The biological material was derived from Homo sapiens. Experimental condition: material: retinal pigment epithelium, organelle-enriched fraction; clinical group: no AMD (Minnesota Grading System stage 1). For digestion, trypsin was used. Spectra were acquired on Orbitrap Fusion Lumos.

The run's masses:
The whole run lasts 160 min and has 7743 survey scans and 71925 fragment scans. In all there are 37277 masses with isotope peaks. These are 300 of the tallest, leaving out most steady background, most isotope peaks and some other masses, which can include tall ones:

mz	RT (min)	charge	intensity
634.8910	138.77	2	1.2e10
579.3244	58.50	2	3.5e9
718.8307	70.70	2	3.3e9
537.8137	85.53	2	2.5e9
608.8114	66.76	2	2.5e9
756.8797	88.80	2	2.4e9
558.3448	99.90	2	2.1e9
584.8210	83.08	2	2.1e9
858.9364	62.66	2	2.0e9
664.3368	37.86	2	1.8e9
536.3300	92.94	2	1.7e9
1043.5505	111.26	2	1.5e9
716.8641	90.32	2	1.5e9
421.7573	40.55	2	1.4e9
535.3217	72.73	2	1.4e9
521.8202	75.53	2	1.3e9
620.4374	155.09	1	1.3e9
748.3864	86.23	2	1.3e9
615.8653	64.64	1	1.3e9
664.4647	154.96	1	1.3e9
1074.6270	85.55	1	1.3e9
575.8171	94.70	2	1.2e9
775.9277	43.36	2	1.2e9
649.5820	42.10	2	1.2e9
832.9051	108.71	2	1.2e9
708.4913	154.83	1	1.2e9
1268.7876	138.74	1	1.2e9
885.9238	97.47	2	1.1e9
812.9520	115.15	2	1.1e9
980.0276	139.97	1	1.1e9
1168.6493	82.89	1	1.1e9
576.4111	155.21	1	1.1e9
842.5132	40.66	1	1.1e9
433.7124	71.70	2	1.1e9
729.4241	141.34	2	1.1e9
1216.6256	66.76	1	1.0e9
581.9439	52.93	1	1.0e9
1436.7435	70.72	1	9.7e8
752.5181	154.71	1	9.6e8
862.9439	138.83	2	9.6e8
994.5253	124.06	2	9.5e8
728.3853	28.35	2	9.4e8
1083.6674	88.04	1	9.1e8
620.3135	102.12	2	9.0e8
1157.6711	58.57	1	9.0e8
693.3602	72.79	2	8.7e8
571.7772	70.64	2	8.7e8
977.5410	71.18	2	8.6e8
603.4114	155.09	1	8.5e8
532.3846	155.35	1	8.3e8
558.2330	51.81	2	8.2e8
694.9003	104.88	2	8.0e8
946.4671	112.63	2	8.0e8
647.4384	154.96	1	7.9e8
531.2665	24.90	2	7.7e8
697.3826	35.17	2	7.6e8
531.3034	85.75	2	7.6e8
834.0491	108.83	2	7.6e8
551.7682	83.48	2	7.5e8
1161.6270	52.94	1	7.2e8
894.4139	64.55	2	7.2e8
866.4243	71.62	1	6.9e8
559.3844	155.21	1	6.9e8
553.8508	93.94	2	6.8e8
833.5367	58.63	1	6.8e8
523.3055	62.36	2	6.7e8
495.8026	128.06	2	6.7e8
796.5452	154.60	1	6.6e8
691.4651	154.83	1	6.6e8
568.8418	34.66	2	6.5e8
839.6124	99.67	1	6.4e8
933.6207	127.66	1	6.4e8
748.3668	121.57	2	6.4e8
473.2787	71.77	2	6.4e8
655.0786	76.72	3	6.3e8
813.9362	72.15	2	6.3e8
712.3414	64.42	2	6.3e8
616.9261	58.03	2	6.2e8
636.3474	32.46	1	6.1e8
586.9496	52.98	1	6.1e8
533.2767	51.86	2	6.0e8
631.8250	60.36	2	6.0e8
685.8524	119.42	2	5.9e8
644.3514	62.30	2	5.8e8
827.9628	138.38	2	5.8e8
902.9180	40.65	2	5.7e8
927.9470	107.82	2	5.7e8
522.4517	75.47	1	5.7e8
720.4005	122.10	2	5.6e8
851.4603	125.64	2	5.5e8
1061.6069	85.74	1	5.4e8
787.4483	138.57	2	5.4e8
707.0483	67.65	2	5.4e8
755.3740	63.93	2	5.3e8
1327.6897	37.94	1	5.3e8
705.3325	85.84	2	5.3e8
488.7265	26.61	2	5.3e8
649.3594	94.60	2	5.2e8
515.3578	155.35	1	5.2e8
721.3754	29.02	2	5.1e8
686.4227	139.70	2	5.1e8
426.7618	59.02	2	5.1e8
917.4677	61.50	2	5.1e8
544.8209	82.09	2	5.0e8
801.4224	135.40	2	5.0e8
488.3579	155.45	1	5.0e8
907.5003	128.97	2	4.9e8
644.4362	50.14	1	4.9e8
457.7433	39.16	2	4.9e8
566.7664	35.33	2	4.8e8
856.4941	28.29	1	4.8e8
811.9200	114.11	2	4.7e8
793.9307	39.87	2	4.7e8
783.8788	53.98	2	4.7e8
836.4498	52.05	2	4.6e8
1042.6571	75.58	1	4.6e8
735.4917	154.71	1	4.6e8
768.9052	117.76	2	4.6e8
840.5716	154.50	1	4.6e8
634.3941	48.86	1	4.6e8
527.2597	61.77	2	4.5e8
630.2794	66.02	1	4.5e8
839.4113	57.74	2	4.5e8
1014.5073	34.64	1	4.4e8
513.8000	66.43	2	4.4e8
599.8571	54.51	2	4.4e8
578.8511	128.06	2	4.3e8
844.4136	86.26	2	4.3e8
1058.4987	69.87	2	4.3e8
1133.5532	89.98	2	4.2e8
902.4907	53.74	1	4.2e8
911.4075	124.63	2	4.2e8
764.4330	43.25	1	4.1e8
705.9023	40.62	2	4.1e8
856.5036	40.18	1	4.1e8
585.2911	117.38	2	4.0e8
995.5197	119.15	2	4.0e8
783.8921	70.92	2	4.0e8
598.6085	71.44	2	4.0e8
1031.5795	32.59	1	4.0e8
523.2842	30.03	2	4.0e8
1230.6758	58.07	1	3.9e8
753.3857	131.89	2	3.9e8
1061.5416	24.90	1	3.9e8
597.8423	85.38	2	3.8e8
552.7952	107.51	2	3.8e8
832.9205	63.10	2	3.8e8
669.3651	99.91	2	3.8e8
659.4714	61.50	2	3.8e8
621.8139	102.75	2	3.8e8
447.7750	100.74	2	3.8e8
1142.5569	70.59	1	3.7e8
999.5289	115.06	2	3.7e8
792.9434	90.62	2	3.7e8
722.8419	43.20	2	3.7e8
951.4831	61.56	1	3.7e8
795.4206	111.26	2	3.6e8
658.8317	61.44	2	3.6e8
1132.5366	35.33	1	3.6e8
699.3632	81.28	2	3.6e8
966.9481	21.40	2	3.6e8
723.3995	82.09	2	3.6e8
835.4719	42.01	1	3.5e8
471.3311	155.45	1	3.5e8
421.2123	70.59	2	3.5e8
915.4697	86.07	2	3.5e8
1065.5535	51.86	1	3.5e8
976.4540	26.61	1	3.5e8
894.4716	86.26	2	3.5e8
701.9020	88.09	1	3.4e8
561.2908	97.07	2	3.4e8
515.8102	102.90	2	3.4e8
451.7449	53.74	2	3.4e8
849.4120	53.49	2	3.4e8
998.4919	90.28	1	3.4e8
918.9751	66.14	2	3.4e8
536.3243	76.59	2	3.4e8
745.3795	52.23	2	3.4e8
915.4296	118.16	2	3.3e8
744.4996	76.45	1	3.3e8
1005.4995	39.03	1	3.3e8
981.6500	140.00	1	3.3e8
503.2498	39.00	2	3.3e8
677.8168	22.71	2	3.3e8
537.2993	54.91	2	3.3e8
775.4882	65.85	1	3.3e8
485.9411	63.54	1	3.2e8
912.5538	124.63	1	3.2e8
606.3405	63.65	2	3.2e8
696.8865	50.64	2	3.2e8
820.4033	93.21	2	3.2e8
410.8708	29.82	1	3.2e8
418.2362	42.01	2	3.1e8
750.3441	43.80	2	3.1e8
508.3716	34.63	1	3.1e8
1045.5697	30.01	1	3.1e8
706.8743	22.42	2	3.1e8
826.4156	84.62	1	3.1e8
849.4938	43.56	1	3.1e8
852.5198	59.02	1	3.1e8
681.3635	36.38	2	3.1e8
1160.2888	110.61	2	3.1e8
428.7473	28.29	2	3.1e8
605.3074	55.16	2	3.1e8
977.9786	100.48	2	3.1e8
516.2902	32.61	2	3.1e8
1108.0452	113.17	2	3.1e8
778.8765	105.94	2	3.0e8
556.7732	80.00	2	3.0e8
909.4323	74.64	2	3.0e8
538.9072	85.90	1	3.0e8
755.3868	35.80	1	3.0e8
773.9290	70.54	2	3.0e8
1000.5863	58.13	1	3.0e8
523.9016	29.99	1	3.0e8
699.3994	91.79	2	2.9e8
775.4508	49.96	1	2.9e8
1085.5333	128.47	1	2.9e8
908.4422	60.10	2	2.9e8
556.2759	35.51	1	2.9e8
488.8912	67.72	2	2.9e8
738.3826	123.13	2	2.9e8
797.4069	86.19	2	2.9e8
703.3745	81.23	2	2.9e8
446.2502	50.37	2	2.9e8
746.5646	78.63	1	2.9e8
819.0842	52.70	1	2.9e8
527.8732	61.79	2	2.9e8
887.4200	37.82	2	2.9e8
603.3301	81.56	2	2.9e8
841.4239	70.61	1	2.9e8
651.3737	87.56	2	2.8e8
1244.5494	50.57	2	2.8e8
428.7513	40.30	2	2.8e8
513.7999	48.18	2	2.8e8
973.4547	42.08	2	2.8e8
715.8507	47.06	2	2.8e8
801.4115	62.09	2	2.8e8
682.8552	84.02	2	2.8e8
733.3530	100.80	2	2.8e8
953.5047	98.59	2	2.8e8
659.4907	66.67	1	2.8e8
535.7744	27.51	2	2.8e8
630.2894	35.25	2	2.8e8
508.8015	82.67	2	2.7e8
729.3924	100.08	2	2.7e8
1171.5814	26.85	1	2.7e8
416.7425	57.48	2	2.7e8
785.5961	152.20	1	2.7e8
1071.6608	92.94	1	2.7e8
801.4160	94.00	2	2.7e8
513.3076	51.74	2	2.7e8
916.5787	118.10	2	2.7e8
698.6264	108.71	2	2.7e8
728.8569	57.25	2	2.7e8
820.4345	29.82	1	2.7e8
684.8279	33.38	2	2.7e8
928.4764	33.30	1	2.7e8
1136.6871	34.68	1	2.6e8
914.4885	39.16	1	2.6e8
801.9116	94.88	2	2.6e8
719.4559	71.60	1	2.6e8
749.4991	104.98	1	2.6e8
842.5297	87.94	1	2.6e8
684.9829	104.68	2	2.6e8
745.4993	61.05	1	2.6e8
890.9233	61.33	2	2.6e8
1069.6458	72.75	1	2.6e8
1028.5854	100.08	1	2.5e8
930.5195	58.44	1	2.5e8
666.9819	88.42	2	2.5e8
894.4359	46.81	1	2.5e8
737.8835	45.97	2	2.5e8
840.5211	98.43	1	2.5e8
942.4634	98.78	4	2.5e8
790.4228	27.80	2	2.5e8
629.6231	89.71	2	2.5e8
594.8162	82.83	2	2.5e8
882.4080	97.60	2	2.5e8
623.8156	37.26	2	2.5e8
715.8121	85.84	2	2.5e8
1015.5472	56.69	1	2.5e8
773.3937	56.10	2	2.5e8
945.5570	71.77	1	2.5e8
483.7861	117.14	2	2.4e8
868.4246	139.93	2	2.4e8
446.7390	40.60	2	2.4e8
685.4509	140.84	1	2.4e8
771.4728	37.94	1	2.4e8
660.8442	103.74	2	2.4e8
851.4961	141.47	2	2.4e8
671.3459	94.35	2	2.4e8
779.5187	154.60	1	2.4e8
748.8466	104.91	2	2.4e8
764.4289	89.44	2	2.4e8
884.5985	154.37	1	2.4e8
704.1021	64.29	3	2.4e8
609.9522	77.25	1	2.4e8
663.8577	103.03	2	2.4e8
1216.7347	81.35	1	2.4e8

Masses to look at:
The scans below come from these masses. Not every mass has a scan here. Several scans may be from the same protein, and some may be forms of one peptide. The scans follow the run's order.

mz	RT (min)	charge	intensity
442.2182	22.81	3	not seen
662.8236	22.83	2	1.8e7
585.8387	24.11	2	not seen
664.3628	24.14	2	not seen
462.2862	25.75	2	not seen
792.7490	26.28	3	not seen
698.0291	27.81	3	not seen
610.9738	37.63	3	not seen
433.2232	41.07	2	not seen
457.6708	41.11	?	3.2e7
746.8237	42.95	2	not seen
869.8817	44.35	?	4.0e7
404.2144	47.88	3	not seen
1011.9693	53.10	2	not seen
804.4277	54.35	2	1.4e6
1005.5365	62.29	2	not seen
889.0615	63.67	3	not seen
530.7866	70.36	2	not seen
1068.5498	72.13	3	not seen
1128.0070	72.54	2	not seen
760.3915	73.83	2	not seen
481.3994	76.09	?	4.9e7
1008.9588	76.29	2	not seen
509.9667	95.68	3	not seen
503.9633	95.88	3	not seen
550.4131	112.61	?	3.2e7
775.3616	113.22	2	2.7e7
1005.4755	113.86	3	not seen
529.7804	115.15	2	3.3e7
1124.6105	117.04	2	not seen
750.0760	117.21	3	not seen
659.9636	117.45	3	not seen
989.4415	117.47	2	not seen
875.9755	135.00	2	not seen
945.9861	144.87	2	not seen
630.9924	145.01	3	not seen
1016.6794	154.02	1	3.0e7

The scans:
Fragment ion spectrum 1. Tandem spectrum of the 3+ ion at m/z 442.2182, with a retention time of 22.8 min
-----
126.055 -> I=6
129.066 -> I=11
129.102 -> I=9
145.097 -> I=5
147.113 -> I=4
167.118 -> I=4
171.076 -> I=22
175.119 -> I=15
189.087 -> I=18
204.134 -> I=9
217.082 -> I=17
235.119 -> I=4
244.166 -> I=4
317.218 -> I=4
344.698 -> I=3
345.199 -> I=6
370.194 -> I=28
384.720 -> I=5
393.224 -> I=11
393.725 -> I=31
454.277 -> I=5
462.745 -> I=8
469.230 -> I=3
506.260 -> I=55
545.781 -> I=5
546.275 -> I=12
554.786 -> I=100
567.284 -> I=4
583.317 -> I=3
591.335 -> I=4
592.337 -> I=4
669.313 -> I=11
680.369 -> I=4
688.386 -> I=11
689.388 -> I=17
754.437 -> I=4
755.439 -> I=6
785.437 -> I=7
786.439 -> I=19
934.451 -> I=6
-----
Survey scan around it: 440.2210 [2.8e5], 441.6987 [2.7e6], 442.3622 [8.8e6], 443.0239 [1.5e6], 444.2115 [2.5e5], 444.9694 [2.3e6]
Rank 1: TDPSVRPMHER (near certain)
Protein: OCIA domain-containing protein 1 (OCIAD1, Q9NX40)
Peak annotations: y1 175.119; a2 189.087; b2 217.082; y9+++ 370.194; y7++ 462.745; y8++ 506.260; y9-H2O++ 545.781; y9-NH3++ 546.275; y9++ 554.786; y5 669.313

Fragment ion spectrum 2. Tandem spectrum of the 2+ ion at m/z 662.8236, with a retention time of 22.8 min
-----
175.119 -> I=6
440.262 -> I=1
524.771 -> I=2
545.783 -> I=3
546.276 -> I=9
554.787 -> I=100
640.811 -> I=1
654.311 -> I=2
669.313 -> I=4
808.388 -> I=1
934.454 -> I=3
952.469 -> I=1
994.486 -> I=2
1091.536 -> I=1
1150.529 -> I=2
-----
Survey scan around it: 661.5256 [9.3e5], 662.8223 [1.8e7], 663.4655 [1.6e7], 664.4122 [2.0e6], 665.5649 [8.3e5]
Same neutral mass as scan 1, at another charge and at about the same time. The peaks in common include that scan's y1, y5 and y9++.
Rank 1: TDPSVRPMHER (very likely)
Protein: OCIA domain-containing protein 1 (OCIAD1, Q9NX40)
Peak annotations: y1 175.119; internal PSVR 440.262; y9-H2O++ 545.783; y9-NH3++ 546.276; y9++ 554.787; prec-NH3++ 654.311; y5 669.313; y6-NH3 808.388; y8-NH3 994.486; y9-NH3 1091.536; b10 1150.529

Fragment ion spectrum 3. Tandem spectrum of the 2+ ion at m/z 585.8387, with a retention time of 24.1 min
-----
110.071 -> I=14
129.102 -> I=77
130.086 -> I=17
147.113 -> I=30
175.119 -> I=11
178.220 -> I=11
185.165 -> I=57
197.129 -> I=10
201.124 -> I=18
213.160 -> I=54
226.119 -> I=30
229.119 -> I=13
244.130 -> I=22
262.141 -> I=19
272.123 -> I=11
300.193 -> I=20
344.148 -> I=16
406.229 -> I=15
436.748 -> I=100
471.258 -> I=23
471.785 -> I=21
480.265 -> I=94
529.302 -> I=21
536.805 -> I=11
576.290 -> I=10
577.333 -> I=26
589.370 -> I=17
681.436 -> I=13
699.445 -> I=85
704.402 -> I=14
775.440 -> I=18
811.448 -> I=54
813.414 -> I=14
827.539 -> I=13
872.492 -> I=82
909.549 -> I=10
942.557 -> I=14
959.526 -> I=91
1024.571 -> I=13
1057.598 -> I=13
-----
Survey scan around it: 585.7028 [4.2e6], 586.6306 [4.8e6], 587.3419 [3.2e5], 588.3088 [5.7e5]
Rank 1: IDDKPVKIDK (near certain)
Protein: Signal peptidase complex subunit 2 (SPCS2, Q15005)
Peak annotations: y1-H2O 129.102; y1-NH3 130.086; y1 147.113; a2 201.124; b2 229.119; y2-H2O 244.130; y2 262.141; b3 344.148; y8++ 471.785; y9++ 529.302; prec-NH3++ 577.333; y6-H2O 681.436; y6 699.445; y7 827.539; b8 909.549; y8 942.557; b9 1024.571; y9 1057.598

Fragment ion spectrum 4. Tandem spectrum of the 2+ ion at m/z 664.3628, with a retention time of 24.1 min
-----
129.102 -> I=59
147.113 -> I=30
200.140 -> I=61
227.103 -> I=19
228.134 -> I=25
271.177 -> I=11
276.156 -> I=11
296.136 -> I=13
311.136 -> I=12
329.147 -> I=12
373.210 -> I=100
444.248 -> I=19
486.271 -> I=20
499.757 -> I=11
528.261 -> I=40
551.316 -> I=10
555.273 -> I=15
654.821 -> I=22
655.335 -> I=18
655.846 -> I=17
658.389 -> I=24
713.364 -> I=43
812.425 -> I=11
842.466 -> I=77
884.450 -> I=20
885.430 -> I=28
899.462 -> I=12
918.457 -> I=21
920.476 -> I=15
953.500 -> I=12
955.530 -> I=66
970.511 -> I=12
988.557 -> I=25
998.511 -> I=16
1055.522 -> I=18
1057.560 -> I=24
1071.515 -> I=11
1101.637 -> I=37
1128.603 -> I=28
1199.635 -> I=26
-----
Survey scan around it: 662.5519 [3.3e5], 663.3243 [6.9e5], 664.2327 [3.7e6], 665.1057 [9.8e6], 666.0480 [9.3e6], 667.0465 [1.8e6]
Rank 1: KAASQPTSLAPEK (near certain)
Protein: Membrane-bound acylglycerophosphatidylinositol O-acyltransferase MBOAT7 (MBOAT7, Q96N66)
Peak annotations: y1-H2O 129.102; y1 147.113; b2 200.140; internal PE 227.103; b3 271.177; y2 276.156; y3 373.210; y4 444.248; b5 486.271; prec-NH3++ 655.846; y8 842.466; y9-NH3 953.500; b10 955.530; y9 970.511; y10 1057.560; y11 1128.603; y12 1199.635

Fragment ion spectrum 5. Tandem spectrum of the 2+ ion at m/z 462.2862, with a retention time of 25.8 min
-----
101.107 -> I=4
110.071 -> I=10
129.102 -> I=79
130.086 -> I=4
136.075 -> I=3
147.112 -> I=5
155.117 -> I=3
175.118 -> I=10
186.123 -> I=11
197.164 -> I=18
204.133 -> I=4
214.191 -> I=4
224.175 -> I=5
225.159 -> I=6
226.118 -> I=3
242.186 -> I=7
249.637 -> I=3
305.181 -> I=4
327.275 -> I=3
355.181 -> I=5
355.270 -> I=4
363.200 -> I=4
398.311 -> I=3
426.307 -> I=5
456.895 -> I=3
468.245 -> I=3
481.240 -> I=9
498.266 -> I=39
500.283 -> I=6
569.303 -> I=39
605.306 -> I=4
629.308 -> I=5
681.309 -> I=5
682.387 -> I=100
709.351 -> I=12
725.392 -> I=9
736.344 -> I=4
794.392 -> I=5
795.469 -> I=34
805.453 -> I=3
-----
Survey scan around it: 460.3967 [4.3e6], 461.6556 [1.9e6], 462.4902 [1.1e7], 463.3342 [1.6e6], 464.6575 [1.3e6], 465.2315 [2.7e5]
Rank 1: KLIPNPNK (near certain)
Protein: Ribonuclease P protein subunit p38 (RPP38, P78345)
Peak annotations: a1 101.107; y1-H2O 129.102; y1-NH3 130.086; y1 147.112; a2 214.191; b2-H2O 224.175; b2-NH3 225.159; b2 242.186; a3 327.275; b3 355.270; y5 569.303; y6 682.387; y7 795.469
Apparently also in the isolation window: KGDVLHMHYTGK [z=3] - b2 186.123; y2 204.133; y3 305.181; y4 468.245; y5 605.306; y6 736.344

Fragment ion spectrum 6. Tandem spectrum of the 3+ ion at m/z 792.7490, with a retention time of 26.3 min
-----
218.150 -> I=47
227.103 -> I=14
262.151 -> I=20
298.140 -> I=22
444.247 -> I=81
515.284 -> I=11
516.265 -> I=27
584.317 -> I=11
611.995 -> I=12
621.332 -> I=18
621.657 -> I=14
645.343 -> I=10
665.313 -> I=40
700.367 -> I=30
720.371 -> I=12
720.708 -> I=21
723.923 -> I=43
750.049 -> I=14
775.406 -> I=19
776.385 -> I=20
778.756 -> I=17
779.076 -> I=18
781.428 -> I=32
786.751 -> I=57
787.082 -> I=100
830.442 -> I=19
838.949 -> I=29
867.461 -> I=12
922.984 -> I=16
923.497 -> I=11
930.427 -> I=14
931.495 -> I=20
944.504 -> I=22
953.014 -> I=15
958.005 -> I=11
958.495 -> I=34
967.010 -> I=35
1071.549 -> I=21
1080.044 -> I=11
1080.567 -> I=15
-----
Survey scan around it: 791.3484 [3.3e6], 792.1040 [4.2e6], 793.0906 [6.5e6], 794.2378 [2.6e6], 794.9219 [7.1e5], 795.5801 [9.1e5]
Rank 1: QRRPLRPQVVTDDDGQAPEAK (very likely)
Protein: Adipocyte plasma membrane-associated protein (APMAP, Q9HDC9)
Peak annotations: y2 218.150; internal PE 227.103; internal APE 298.140; y4 444.247; y5 515.284; y7 700.367; b12++ 723.923; b13++ 781.428; prec-H2O+++ 786.751; prec-NH3+++ 787.082; b14-NH3++ 830.442; b14++ 838.949; b15++ 867.461; b16-NH3++ 922.984; y9 930.427; b16++ 931.495; b17-H2O++ 958.005; b17-NH3++ 958.495; b17++ 967.010; b19-NH3++ 1071.549

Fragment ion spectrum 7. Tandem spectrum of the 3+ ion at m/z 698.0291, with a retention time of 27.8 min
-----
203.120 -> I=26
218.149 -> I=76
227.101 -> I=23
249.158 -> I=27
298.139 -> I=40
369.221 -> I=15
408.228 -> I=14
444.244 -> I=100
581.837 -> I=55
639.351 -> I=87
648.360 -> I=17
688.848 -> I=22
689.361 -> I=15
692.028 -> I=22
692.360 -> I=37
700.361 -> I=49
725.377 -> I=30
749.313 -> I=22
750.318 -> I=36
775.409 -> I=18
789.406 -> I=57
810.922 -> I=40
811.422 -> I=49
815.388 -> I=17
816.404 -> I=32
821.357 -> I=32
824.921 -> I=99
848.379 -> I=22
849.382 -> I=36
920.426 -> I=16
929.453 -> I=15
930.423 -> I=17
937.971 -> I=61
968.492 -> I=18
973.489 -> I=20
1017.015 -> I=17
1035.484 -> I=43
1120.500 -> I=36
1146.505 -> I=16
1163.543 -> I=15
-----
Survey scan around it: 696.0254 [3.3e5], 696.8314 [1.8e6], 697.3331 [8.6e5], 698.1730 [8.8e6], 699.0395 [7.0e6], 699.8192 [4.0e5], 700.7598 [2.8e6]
Against scan 6, this peptide measures about 284.16 Da lighter. Recurring here: that scan's y2, y4, y7 and y9. Shifted by that mass, divided by the ion's charge: scan 6's b12++ to 581.837 (b10++ here), b13++ to 639.351 (b11++ here), b15++ to 725.377 (b13++ here), b16++ to 789.406 (b14++ here), b17++ to 824.921 (b15++ here).
Rank 1: RPLRPQVVTDDDGQAPEAK (near certain)
Protein: Adipocyte plasma membrane-associated protein (APMAP, Q9HDC9)
Peak annotations: y2 218.149; internal PE 227.101; internal APE 298.139; y4 444.244; b10++ 581.837; b11++ 639.351; prec-H2O+++ 692.028; prec-NH3+++ 692.360; y7 700.361; b13++ 725.377; b14++ 789.406; y8 815.388; b15-NH3++ 816.404; b15++ 824.921; b17-NH3++ 929.453; y9 930.423; b17++ 937.971; y18++ 968.492; b18++ 973.489
Apparently also in the isolation window: YLAEVAC[Carbamidomethyl]GDDRK [z=2] - y6 750.318; y7 821.357; y8 920.426; y10 1120.500

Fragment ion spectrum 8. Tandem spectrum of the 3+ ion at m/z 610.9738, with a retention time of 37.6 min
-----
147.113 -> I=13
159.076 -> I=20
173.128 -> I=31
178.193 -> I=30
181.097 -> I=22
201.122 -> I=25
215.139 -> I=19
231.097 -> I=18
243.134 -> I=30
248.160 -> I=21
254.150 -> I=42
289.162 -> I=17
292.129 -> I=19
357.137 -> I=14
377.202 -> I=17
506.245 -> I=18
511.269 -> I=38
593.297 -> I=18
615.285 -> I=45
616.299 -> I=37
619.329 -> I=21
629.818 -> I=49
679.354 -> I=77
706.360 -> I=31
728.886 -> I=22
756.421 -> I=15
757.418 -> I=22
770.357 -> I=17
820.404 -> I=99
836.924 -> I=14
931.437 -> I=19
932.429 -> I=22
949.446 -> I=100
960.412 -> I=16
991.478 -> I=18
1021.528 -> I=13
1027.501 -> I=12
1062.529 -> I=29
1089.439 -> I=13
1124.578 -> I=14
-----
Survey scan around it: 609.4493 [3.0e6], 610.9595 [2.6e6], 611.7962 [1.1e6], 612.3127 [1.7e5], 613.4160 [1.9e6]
Rank 1: ASDTVVC[Carbamidomethyl]EGRPQVLSGR (very likely)
Protein: Membrane-associated phosphatidylinositol transfer protein 1 (PITPNM1, O00562)
Peak annotations: b2 159.076; b4-H2O 357.137; y11++ 629.818; y12++ 679.354; y13++ 728.886; y15++ 836.924

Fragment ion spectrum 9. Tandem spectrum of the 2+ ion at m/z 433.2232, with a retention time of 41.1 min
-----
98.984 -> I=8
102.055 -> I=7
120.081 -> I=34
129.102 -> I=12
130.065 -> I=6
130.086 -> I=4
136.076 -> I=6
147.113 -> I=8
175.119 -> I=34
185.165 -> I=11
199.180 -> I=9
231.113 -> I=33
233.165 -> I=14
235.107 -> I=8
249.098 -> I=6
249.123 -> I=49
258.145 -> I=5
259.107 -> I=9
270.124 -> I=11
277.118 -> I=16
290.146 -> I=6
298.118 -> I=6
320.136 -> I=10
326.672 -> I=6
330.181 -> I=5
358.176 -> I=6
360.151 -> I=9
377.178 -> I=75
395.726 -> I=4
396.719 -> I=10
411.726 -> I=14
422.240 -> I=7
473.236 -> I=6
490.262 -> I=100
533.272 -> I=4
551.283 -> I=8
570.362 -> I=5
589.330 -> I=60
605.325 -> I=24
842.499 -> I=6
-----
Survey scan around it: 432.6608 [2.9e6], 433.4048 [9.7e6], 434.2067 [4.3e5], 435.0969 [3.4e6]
Rank 1: EFVISDR (near certain)
Protein: Coactosin-like protein (COTL1, Q14019)
Peak annotations: a1 102.055; Imm-F 120.081; y1 175.119; a2 249.123; b2-H2O 259.107; b2 277.118; y2 290.146; b3-H2O 358.176; y3-NH3 360.151; y3 377.178; y4-NH3 473.236; y4 490.262; y5 589.330

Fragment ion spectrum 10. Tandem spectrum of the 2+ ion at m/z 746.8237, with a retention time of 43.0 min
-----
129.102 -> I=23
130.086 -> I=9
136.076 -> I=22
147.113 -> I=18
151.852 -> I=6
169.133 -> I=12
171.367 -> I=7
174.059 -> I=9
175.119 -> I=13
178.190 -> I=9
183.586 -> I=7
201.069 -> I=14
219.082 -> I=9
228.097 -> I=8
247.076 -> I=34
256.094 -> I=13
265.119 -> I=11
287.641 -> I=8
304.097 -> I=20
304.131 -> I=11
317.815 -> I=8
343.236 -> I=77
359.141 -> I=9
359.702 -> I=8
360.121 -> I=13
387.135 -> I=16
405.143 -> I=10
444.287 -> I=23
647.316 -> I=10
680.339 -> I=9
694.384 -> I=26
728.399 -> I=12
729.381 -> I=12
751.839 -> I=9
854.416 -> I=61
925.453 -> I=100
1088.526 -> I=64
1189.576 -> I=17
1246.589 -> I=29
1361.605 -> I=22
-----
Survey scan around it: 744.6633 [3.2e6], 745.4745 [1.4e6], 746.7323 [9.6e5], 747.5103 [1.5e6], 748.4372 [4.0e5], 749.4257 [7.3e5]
Rank 1: MDGTYAC[Carbamidomethyl]SYTPVK (near certain)
Protein: Filamin-B (FLNB, O75369)
Peak annotations: y1-H2O 129.102; y1-NH3 130.086; Imm-Y 136.076; y1 147.113; a2 219.082; b2 247.076; internal TY 265.119; b3 304.097; y3 343.236; b4-H2O 387.135; b4 405.143; y4 444.287; y6 694.384; y7 854.416; y8 925.453; y9 1088.526; y10 1189.576; y11 1246.589; y12 1361.605

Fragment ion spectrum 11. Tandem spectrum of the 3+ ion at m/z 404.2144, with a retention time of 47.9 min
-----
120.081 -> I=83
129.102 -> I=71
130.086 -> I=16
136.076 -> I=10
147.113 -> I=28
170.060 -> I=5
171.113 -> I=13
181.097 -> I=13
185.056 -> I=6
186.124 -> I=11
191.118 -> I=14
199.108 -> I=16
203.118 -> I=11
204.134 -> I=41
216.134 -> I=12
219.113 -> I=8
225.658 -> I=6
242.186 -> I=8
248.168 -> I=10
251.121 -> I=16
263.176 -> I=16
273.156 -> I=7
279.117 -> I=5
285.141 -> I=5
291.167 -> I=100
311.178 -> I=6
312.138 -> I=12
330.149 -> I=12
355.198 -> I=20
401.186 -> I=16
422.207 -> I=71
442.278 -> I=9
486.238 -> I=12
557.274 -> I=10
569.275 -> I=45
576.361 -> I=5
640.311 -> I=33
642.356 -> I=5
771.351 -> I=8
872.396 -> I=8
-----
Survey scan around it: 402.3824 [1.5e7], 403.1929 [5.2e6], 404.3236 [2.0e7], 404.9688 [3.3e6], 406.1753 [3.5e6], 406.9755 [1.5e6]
Rank 1: LKPTMAFMSGK (near certain)
Protein: Hydroxysteroid dehydrogenase-like protein 2 (HSDL2, Q6YN16)
Peak annotations: Imm-F 120.081; y1-H2O 129.102; y1-NH3 130.086; y1 147.113; internal PT-CO 171.113; internal PT-H2O 181.097; y2-H2O 186.124; internal AF-CO 191.118; internal PT 199.108; y2 204.134; internal AF 219.113; b2 242.186; internal FM-CO 251.121; y3-H2O 273.156; internal FM 279.117; y5++ 285.141; y3 291.167; internal PTM-H2O 312.138; internal PTM 330.149; internal PTMA 401.186; y4 422.207; y5 569.275; y6 640.311; y7 771.351; y8 872.396

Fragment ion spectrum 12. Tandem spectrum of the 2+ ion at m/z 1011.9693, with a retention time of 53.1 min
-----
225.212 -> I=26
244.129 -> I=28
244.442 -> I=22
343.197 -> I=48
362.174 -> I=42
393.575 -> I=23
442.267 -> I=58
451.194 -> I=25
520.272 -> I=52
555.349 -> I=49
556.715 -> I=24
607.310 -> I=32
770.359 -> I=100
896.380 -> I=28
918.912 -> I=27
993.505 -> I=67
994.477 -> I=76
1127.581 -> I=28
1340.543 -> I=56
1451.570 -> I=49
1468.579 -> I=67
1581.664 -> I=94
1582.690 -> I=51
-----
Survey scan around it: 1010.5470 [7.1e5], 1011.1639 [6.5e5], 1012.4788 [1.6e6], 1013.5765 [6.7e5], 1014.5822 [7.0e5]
Rank 1: KDVVIQDDDVEC[Carbamidomethyl]TMVEK (very likely)
Protein: Protein kinase C beta type (PRKCB, P05771) (or a close relative)
Peak annotations: b2 244.129; b3 343.197; b4 442.267; b5 555.349; y5 607.310; y7 896.380; y11 1340.543; y12-NH3 1451.570; y12 1468.579; y13 1581.664

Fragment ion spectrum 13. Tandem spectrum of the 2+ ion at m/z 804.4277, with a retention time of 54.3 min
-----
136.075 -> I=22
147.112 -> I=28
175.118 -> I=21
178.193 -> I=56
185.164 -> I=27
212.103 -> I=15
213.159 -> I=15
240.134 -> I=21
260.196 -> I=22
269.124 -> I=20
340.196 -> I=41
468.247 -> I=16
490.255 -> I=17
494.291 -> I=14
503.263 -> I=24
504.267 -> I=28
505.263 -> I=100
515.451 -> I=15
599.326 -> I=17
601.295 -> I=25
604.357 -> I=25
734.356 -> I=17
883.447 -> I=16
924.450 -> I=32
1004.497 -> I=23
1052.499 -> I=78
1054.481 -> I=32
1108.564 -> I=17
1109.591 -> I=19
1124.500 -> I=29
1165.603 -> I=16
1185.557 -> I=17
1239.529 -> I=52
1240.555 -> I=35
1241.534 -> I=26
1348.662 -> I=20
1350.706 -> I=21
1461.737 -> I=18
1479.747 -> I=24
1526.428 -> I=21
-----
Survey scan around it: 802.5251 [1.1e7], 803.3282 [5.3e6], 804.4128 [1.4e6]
Rank 1: KELEEDFIKSELK (very likely)
Protein: Coactosin-like protein (COTL1, Q14019)
Peak annotations: y1 147.112; b2-H2O 240.134; y2 260.196; b10-H2O++ 601.295; y5 604.357; b8 1004.497; y9 1108.564; b11 1348.662; y11 1350.706; b12 1461.737; y12 1479.747

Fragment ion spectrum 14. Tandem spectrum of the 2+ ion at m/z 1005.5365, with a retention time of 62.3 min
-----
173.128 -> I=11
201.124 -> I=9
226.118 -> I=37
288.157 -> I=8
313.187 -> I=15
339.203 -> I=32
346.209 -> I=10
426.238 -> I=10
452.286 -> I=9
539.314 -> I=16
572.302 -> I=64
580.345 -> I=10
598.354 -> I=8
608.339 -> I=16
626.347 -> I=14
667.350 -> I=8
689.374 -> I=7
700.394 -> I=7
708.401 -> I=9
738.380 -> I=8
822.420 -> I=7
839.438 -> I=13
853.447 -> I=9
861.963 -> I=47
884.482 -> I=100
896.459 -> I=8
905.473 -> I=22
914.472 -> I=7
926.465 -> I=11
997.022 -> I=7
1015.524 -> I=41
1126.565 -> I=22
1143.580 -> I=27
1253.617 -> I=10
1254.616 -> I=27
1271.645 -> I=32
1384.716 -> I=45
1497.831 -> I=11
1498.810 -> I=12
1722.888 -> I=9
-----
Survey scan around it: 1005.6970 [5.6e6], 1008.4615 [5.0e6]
Rank 1: SLSPQLLQQMPSKPEGAAK (near certain)
Protein: SH3 and multiple ankyrin repeat domains protein 2 (SHANK2, Q9UPX8)
Peak annotations: a2 173.128; b2 201.124; internal PQ 226.118; b3 288.157; internal PSK 313.187; internal PQL 339.203; y4 346.209; internal PQLL 452.286; y6 572.302; internal PQLLQ 580.345; a6 598.354; b6-H2O 608.339; b6 626.347; y7 700.394; internal PQLLQQ 708.401; y16-NH3++ 853.447; y16++ 861.963; y9 884.482; y17-H2O++ 896.459; y17++ 905.473; prec-NH3++ 997.022; y10 1015.524; y11-NH3 1126.565; y11 1143.580; y12-H2O 1253.617; y12-NH3 1254.616; y12 1271.645; y13 1384.716; y14 1497.831; y16 1722.888

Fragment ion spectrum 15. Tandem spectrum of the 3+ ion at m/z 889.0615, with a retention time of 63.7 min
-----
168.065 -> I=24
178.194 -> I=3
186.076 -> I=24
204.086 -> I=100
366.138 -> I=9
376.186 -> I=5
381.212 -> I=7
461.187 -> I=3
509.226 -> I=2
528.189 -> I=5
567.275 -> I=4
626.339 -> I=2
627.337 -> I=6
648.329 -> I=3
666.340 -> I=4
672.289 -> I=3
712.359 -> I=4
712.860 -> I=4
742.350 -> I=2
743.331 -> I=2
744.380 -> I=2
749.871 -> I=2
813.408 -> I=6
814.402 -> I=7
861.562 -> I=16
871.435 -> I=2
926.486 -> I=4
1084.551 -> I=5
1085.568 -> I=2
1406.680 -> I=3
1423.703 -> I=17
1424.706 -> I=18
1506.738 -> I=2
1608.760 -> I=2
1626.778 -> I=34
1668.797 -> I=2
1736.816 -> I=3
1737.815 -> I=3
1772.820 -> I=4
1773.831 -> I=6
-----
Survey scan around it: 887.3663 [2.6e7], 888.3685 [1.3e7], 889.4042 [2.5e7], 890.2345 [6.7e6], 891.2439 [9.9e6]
Rank 1: AGPNGTLFVADAYK with an N-glycan of about 1241 Da, composition not settled (very likely)
Protein: Adipocyte plasma membrane-associated protein (APMAP, Q9HDC9)
Peak annotations: ox HexNAc-2H2O 168.065; ox HexNAc-H2O 186.076; ox HexNAc 204.086; ox HexHexNAc 366.138; y3 381.212; ox Hex2HexNAc 528.189; y5 567.275; y12++ 648.329; y6 666.340; Y0++ 712.359; Y0++ isotope 712.860; y7 813.408; y8 926.486; y10 1084.551; Y0 1423.703; Y0 isotope 1424.706; Y1 1626.778

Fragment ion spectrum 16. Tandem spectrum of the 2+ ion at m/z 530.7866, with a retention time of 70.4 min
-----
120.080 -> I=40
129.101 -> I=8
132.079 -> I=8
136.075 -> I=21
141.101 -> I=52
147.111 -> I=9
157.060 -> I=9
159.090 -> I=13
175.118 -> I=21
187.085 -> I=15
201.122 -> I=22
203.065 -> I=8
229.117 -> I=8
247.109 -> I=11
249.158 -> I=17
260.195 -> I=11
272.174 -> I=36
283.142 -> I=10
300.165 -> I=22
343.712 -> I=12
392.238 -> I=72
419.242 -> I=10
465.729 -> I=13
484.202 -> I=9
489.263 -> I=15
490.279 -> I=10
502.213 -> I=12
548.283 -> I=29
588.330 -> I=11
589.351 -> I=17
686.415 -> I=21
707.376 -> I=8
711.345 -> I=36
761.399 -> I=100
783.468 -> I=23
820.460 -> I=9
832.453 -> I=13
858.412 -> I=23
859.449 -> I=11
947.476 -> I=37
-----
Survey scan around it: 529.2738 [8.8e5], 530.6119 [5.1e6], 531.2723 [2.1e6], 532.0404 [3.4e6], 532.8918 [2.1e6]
Rank 1: LWGDVTEIK (near certain)
Protein: SH3 and multiple ankyrin repeat domains protein 2 (SHANK2, Q9UPX8)
Peak annotations: y1-H2O 129.101; y1 147.111; Imm-W 159.090; y2 260.195; a2 272.174; b2 300.165; y8-NH3++ 465.729; y4 490.279; y5 589.351; y7 761.399; y8 947.476

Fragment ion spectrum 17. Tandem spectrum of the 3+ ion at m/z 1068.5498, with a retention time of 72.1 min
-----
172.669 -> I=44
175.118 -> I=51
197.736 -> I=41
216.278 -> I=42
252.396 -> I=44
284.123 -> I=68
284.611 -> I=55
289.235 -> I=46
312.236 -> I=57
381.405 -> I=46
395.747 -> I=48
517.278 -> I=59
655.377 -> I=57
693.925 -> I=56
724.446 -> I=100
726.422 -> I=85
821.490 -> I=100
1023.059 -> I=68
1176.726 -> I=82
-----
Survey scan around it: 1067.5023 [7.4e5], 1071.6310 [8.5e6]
Rank 1: ETAIQTEDSAISESPEEPLPNLKPKPNLR (toss-up)
Protein: Cordon-bleu protein-like 1 (COBLL1, Q53SF7), if the peptide is right
Peak annotations: y1 175.118; b3-H2O 284.123; y12++ 693.925; y6 724.446; y18++ 1023.059; y10 1176.726

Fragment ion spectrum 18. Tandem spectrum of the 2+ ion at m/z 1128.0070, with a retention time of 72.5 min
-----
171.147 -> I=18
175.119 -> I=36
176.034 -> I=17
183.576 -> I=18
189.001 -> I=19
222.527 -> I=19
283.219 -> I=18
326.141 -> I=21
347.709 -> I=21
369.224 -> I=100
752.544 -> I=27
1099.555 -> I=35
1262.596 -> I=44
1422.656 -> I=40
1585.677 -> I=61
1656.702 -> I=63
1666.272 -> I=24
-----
Rank 1: GLGQGWAYC[Carbamidomethyl]YQC[Carbamidomethyl]QSQVPPR (very likely)
Protein: Probable palmitoyltransferase ZDHHC24 (ZDHHC24, Q6UX98)
Peak annotations: y1 175.119; y3 369.224; y10 1262.596; y12 1585.677; y13 1656.702

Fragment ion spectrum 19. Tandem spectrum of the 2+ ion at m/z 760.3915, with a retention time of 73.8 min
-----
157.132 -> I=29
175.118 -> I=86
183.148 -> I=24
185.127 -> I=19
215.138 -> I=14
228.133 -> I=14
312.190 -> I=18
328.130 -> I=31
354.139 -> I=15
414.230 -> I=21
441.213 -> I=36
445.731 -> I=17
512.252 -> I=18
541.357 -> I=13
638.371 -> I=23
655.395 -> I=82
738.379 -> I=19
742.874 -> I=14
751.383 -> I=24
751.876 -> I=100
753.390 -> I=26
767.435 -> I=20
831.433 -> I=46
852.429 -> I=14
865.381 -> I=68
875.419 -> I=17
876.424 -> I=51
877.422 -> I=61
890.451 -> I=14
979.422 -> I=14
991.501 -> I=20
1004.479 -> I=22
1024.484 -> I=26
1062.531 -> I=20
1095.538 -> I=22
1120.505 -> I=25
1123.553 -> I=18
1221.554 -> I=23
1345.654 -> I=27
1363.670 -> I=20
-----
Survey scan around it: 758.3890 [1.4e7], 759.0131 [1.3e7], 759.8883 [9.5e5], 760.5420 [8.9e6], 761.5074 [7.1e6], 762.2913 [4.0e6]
Rank 1: C[Pyro-carbamidomethyl]LALATHDNPLRR (likely)
Protein: Sarcoplasmic/endoplasmic reticulum calcium ATPase 2 (ATP2A2, P16615), if the peptide is right
Peak annotations: internal LA-CO 157.132; y1 175.118; internal LA 185.127; b3 328.130; internal THD 354.139; b4 441.213; y7-NH3++ 445.731; b5 512.252; y4 541.357; y5-NH3 638.371; y5 655.395; prec-H2O++ 751.383; prec-NH3++ 751.876; y6-NH3 753.390; b8 865.381; y7-NH3 890.451; b9 979.422; y8-NH3 991.501; y9-NH3 1062.531; b12 1345.654

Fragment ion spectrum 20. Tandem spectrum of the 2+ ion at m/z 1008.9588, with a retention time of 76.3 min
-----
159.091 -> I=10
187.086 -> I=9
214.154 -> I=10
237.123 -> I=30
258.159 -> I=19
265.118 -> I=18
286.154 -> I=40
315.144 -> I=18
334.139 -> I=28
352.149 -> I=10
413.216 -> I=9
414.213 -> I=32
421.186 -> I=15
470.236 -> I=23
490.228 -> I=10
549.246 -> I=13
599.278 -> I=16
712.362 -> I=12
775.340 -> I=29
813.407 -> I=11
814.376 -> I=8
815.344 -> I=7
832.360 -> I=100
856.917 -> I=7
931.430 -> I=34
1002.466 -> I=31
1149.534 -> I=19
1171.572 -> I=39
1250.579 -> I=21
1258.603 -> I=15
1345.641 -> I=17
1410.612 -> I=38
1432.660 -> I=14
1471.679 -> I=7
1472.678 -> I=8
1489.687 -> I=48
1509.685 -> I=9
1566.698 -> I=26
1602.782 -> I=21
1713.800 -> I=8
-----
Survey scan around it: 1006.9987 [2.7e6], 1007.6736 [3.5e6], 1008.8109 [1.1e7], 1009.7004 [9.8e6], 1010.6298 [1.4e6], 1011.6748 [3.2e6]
Rank 1: TYSVGVC[Carbamidomethyl]TFAVGPEQGGC[Carbamidomethyl]K (near certain)
Protein: Cation-independent mannose-6-phosphate receptor (IGF2R, P11717)
Peak annotations: a2 237.123; b2 265.118; b3-H2O 334.139; b3 352.149; y4 421.186; b5-H2O 490.228; y5 549.246; y7 775.340; y8 832.360; y9 931.430; y10 1002.466; y11 1149.534; y12 1250.579; y13 1410.612; y14 1509.685; y15 1566.698
Apparently also in the isolation window: VWQLGSSSPNFTLEGHEK [z=2] - b2 286.154; y3 413.216; b3 414.213; y4 470.236; y5 599.278; y6 712.362; y7 813.407; y10 1171.572; y11 1258.603; y12 1345.641; y13 1432.660; y14 1489.687; y15 1602.782

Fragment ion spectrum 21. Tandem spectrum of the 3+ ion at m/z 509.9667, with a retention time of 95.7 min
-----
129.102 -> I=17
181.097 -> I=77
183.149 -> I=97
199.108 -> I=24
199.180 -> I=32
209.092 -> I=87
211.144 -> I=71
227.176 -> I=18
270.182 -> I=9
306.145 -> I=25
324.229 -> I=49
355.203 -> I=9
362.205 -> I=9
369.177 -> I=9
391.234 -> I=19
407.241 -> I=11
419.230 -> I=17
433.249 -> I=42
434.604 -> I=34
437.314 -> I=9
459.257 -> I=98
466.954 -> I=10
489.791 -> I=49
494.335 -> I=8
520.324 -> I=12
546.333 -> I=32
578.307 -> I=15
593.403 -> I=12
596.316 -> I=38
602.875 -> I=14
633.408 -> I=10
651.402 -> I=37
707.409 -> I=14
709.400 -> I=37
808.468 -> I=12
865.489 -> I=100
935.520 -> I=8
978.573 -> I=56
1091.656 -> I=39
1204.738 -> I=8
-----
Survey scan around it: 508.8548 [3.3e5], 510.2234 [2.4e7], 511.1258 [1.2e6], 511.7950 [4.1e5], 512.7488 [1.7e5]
Rank 1: EPPLLLGVLHPNTK (near certain)
Protein: Adipocyte plasma membrane-associated protein (APMAP, Q9HDC9)
Peak annotations: y1-H2O 129.102; internal PL-CO 183.149; a2 199.108; internal LL-CO 199.180; b2-H2O 209.092; internal PL 211.144; internal LL 227.176; internal LGV 270.182; b3-H2O 306.145; internal PLL 324.229; y6++ 355.203; y3 362.205; internal GVLH 407.241; b4-H2O 419.230; y8++ 433.249; y12+++ 434.604; internal PLLL 437.314; y4 459.257; y13+++ 466.954; y9++ 489.791; internal PLLLG 494.335; y10++ 546.333; y5-H2O 578.307; internal PLLLGV 593.403; y5 596.316; y11++ 602.875; y12++ 651.402; y6 709.400; y7 808.468; y8 865.489; y9 978.573; y10 1091.656; y11 1204.738

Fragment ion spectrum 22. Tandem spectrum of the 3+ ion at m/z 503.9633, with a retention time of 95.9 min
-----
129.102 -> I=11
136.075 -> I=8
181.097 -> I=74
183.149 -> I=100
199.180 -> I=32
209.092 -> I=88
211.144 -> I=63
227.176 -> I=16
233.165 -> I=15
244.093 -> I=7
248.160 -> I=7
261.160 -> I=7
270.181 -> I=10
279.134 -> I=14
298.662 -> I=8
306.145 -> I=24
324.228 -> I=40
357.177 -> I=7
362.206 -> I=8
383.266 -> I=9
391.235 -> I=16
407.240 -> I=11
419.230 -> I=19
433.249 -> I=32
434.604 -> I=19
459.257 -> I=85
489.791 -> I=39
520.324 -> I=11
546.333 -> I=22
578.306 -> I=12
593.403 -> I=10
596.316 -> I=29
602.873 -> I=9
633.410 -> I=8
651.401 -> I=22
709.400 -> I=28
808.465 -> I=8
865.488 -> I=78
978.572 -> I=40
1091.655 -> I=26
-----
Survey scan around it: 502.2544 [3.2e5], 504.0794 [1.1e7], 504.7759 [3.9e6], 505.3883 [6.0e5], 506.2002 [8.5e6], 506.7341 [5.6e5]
Compared with scan 21, this peptide measures about 18.01 Da lighter. The peaks in common include scan 21's y8++, y9, y9++, y10, y10++, y11++, y12++ and y12+++.
Rank 1: [Glu->pyro-Glu]-EPPLLLGVLHPNTK (likely)
Protein: Adipocyte plasma membrane-associated protein (APMAP, Q9HDC9), if the peptide is right
Peak annotations: y1-H2O 129.102; a2 181.097; internal PL-CO 183.149; internal LL-CO 199.180; b2 209.092; internal PL 211.144; internal LL 227.176; y2 248.160; internal LGV 270.181; y5++ 298.662; b3 306.145; internal PLL 324.228; y3 362.206; internal LLGV 383.266; a4 391.235; internal GVLH 407.240; b4 419.230; y8++ 433.249; y12+++ 434.604; y4 459.257; y9++ 489.791; y10++ 546.333; y5-H2O 578.306; internal PLLLGV 593.403; y5 596.316; y11++ 602.873; y12++ 651.401; y6 709.400; y7 808.465; y8 865.488; y9 978.572; y10 1091.655

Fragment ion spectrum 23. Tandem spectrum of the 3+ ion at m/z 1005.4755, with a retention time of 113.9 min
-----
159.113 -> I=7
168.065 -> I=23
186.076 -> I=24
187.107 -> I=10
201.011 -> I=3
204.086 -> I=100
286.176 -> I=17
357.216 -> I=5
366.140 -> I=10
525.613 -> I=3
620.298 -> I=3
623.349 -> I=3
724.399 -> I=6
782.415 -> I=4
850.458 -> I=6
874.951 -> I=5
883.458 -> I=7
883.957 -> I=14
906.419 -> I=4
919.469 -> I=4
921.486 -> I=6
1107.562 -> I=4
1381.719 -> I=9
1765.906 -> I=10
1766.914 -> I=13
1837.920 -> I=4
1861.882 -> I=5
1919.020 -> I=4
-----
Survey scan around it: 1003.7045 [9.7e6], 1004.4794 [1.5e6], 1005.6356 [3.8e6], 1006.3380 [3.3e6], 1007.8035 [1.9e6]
Rank 1: none found

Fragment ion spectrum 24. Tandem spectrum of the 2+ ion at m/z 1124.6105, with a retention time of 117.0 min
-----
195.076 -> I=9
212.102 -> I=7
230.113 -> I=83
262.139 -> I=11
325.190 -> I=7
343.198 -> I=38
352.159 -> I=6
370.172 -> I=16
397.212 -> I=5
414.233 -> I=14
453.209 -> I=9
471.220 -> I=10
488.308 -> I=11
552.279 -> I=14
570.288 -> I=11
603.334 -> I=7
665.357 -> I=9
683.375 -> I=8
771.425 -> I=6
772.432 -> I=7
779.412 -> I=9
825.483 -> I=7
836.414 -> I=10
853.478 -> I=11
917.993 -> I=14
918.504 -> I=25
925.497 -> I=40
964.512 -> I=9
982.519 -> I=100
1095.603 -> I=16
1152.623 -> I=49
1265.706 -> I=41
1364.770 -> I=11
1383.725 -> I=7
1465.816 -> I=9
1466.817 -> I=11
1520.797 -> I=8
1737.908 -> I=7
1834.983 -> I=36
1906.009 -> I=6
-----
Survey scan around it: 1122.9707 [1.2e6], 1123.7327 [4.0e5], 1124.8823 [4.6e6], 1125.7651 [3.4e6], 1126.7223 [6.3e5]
Rank 1: TQIAPGSQTVLGIGPGPADLIDK (near certain)
Protein: Peptidyl-tRNA hydrolase 2, mitochondrial (PTRH2, Q9Y3E5)
Peak annotations: b2-H2O 212.102; b2 230.113; y2 262.139; b3-H2O 325.190; b3 343.198; internal PGSQ 370.172; b4-NH3 397.212; b4 414.233; internal PGSQT 471.220; y4 488.308; internal PGSQTV 570.288; y5 603.334; y7 771.425; y19++ 917.993; y9 925.497; y10-H2O 964.512; y10 982.519; y11 1095.603; y12 1152.623; y13 1265.706; y14 1364.770; y15 1465.816; y15 isotope 1466.817; y19 1834.983; y20 1906.009

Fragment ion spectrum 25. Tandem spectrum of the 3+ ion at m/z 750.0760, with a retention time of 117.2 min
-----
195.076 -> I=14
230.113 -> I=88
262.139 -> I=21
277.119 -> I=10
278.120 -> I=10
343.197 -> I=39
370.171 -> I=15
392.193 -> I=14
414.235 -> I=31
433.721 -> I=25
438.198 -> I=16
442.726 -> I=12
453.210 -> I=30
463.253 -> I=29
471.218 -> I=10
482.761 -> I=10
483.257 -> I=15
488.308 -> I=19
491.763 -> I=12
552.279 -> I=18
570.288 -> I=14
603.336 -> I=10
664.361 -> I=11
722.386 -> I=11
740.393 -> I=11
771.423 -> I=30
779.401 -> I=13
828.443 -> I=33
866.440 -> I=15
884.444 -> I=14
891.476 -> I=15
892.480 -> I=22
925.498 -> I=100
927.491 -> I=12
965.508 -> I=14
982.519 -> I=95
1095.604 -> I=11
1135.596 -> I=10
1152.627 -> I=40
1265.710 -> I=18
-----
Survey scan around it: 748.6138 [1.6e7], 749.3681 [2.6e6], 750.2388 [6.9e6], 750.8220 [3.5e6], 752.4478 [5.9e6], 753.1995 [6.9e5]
The same neutral mass as scan 24, at another charge and at about the same time. Shared peaks include that scan's y4, y5, y7, y9, y10, y11, y12 and y13.
Rank 1: TQIAPGSQTVLGIGPGPADLIDK (near certain)
Protein: Peptidyl-tRNA hydrolase 2, mitochondrial (PTRH2, Q9Y3E5)
Peak annotations: b2 230.113; y2 262.139; b3 343.197; internal PGSQ 370.171; b4 414.235; internal PGPAD 438.198; y9++ 463.253; internal PGSQT 471.218; y10-H2O++ 482.761; y4 488.308; y10++ 491.763; internal PGSQTV 570.288; y5 603.336; y7 771.423; y8 828.443; b9-H2O 866.440; b9 884.444; y9 925.498; b10-H2O 965.508; y10 982.519; y11 1095.604; y12 1152.627; y13 1265.710

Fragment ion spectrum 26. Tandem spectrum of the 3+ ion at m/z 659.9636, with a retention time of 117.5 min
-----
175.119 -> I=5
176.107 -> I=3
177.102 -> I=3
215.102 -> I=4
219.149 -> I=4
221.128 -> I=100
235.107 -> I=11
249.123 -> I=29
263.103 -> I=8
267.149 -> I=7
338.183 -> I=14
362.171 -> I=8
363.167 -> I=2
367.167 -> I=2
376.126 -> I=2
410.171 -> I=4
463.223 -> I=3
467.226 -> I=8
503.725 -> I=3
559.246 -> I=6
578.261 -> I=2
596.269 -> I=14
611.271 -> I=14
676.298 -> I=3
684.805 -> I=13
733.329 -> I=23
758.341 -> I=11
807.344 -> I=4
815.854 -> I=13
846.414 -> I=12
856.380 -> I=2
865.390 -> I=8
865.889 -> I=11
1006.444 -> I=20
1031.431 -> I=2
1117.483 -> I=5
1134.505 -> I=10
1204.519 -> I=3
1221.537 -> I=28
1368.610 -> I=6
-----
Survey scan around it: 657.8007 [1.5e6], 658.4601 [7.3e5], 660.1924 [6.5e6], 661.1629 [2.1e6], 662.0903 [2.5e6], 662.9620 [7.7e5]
Rank 1: TFVDFFSQC[Carbamidomethyl]LHEEYR (near certain)
Protein: Very-long-chain 3-oxoacyl-CoA reductase (HSD17B12, Q53GQ0)
Peak annotations: y1 175.119; internal VD 215.102; a2 221.128; internal FS 235.107; b2 249.123; internal DF 263.103; y2 338.183; internal FVD 362.171; internal FSQ 363.167; y5++ 367.167; internal SQC[Carbamidomethyl] 376.126; internal DFF 410.171; b4 463.223; y3 467.226; y7++ 503.725; y8-NH3++ 559.246; y4-H2O 578.261; y4 596.269; y9++ 611.271; y10-NH3++ 676.298; y10++ 684.805; y5 733.329; y11++ 758.341; y12-NH3++ 807.344; y12++ 815.854; y6 846.414; y13-H2O++ 856.380; y13++ 865.390; y13++ isotope 865.889; y7 1006.444; y8-NH3 1117.483; y8 1134.505; y9-NH3 1204.519; y9 1221.537; y10 1368.610

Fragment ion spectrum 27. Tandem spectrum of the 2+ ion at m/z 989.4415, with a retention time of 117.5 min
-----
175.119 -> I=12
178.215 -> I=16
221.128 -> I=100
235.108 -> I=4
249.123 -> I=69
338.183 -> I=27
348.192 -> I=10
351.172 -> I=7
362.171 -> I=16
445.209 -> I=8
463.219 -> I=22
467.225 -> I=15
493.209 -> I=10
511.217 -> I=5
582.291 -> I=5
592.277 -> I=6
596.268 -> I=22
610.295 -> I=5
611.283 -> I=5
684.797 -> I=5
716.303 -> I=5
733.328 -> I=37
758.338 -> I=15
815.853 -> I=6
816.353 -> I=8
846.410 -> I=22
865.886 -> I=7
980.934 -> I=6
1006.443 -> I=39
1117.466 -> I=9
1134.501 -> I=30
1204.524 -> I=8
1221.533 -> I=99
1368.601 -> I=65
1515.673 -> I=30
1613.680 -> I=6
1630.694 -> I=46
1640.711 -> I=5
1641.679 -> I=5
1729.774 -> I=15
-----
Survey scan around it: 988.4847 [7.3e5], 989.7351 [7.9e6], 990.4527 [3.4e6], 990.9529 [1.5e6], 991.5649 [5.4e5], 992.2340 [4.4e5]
Same neutral mass as scan 26, in a different charge state and at about the same time. Recurring here: that scan's y5, y6, y7, y8, y9, y10, y11++ and y12++.
Rank 1: TFVDFFSQC[Carbamidomethyl]LHEEYR (near certain)
Protein: Very-long-chain 3-oxoacyl-CoA reductase (HSD17B12, Q53GQ0)
Peak annotations: y1 175.119; a2 221.128; internal FS 235.108; b2 249.123; y2 338.183; b3 348.192; internal FVD 362.171; b4-H2O 445.209; b4 463.219; y3 467.225; b5-H2O 592.277; y4 596.268; y5-NH3 716.303; y5 733.328; y11++ 758.338; y12++ 815.853; y12++ isotope 816.353; y6 846.410; prec-NH3++ 980.934; y7 1006.443; y8-NH3 1117.466; y8 1134.501; y9 1221.533; y10 1368.601; y11 1515.673; y12-NH3 1613.680; y12 1630.694; b13 1640.711; y13 1729.774

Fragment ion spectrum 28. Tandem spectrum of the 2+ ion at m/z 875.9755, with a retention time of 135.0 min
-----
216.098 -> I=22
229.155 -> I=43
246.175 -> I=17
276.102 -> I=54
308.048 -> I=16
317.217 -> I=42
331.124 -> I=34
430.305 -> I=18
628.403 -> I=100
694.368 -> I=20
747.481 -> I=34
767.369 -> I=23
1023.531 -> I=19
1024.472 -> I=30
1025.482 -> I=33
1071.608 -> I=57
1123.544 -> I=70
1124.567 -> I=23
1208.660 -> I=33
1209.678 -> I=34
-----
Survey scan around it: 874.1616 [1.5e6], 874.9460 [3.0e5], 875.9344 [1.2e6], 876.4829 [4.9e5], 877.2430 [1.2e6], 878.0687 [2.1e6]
Rank 1: SQDVLHSWAVPTLGLK (near certain)
Protein: Cytochrome c oxidase subunit 2 (MT-CO2, P00403)
Peak annotations: b2 216.098; y3 317.217; b3 331.124; y4 430.305; y6 628.403; b7 767.369; b9 1024.472; b9 isotope 1025.482; y10 1071.608; b10 1123.544; y11 1208.660

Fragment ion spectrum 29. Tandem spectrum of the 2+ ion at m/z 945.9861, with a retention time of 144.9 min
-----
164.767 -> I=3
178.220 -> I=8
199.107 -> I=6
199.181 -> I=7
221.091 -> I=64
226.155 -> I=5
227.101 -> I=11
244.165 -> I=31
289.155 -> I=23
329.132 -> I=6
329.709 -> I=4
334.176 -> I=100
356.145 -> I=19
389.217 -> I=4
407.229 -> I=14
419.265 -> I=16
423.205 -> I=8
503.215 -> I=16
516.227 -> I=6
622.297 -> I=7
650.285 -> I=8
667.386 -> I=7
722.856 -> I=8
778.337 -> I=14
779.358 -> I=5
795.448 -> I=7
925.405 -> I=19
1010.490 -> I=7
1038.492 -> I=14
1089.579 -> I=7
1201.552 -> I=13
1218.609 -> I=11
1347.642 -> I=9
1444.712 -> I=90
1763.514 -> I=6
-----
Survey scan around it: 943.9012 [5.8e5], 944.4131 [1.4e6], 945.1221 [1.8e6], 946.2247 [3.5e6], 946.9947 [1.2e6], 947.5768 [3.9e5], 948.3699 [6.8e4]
Rank 1: YGLIPEEFFQFLYPK (near certain)
Protein: ATP synthase peripheral stalk subunit b, mitochondrial (ATP5PB, P24539)
Peak annotations: internal PE-CO 199.107; b2 221.091; y2-H2O 226.155; internal PE 227.101; y2 244.165; b3 334.176; internal PEE 356.145; y3-H2O 389.217; y3 407.229; internal FFQ 423.205; internal PEEF 503.215; internal PEEFF 650.285; y5 667.386; y11++ 722.856; internal PEEFFQ 778.337; y6 795.448; y8 1089.579; y9 1218.609; y10 1347.642; y11 1444.712

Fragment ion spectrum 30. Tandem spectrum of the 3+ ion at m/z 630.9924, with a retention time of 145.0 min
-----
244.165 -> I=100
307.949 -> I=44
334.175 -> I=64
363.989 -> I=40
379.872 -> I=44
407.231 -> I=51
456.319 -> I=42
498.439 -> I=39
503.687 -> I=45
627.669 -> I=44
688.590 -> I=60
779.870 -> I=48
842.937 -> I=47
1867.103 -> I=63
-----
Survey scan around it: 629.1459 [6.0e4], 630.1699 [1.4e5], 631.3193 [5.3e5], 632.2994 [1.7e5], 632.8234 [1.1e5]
Same neutral mass as scan 29, at another charge and at about the same time. Recurring here: that scan's b3, y2 and y3.
Rank 1: YGLIPEEFFQFLYPK (toss-up)
Protein: ATP synthase peripheral stalk subunit b, mitochondrial (ATP5PB, P24539), if the peptide is right
Peak annotations: y2 244.165; b3 334.175; y3 407.231

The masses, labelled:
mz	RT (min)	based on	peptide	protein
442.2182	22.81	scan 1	TDPSVRPMHER	OCIAD1
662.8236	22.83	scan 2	TDPSVRPMHER	OCIAD1
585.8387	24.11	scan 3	IDDKPVKIDK	SPCS2
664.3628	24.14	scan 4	KAASQPTSLAPEK	MBOAT7
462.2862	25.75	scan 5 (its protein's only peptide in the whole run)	KLIPNPNK	RPP38 (rests on one peptide)
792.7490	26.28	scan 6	QRRPLRPQVVTDDDGQAPEAK	APMAP
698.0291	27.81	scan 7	RPLRPQVVTDDDGQAPEAK	APMAP
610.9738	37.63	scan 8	ASDTVVC[Carbamidomethyl]EGRPQVLSGR	PITPNM1
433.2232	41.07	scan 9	EFVISDR	COTL1
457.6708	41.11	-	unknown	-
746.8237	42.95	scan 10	MDGTYAC[Carbamidomethyl]SYTPVK	FLNB
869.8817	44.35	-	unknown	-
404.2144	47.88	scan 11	LKPTMAFMSGK	HSDL2
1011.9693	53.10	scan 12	KDVVIQDDDVEC[Carbamidomethyl]TMVEK	PRKCB (or a close relative)
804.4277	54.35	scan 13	KELEEDFIKSELK	COTL1
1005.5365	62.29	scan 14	SLSPQLLQQMPSKPEGAAK	SHANK2
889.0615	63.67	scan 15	AGPNGTLFVADAYK with an N-glycan of about 1241 Da, composition not settled	APMAP
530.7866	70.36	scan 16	LWGDVTEIK	SHANK2
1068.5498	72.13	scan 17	ETAIQTEDSAISESPEEPLPNLKPKPNLR (uncertain)	COBLL1, if the peptide is right
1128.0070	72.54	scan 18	GLGQGWAYC[Carbamidomethyl]YQC[Carbamidomethyl]QSQVPPR	ZDHHC24
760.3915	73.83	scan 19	C[Pyro-carbamidomethyl]LALATHDNPLRR (uncertain)	ATP2A2, if the peptide is right
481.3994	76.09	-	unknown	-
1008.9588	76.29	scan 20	TYSVGVC[Carbamidomethyl]TFAVGPEQGGC[Carbamidomethyl]K	IGF2R
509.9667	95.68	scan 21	EPPLLLGVLHPNTK	APMAP
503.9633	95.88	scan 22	[Glu->pyro-Glu]-EPPLLLGVLHPNTK (uncertain)	APMAP, if the peptide is right
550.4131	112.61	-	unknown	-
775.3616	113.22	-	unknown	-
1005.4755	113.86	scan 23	unknown	-
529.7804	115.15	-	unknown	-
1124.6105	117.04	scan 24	TQIAPGSQTVLGIGPGPADLIDK	PTRH2
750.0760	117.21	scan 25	TQIAPGSQTVLGIGPGPADLIDK	PTRH2
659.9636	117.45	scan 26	TFVDFFSQC[Carbamidomethyl]LHEEYR	HSD17B12
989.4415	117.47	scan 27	TFVDFFSQC[Carbamidomethyl]LHEEYR	HSD17B12
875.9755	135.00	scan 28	SQDVLHSWAVPTLGLK	MT-CO2
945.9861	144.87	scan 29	YGLIPEEFFQFLYPK	ATP5PB
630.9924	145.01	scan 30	YGLIPEEFFQFLYPK (uncertain)	ATP5PB, if the peptide is right
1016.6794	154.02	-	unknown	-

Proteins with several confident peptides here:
- Scans 6, 7, 15 and 21: 4 peptides of Adipocyte plasma membrane-associated protein (APMAP, Q9HDC9). These scans cover residues 9-29, 74-87 and 157-170 of its 416 residues. Scan 22 may belong here too.
- Scans 9 and 13: 2 peptides of Coactosin-like protein (COTL1, Q14019). These scans cover residues 111-130 of its 142 residues.
- Scans 14 and 16: 2 peptides of SH3 and multiple ankyrin repeat domains protein 2 (SHANK2, Q9UPX8). These scans cover residues 444-462 and 1604-1612 of its 1849 residues.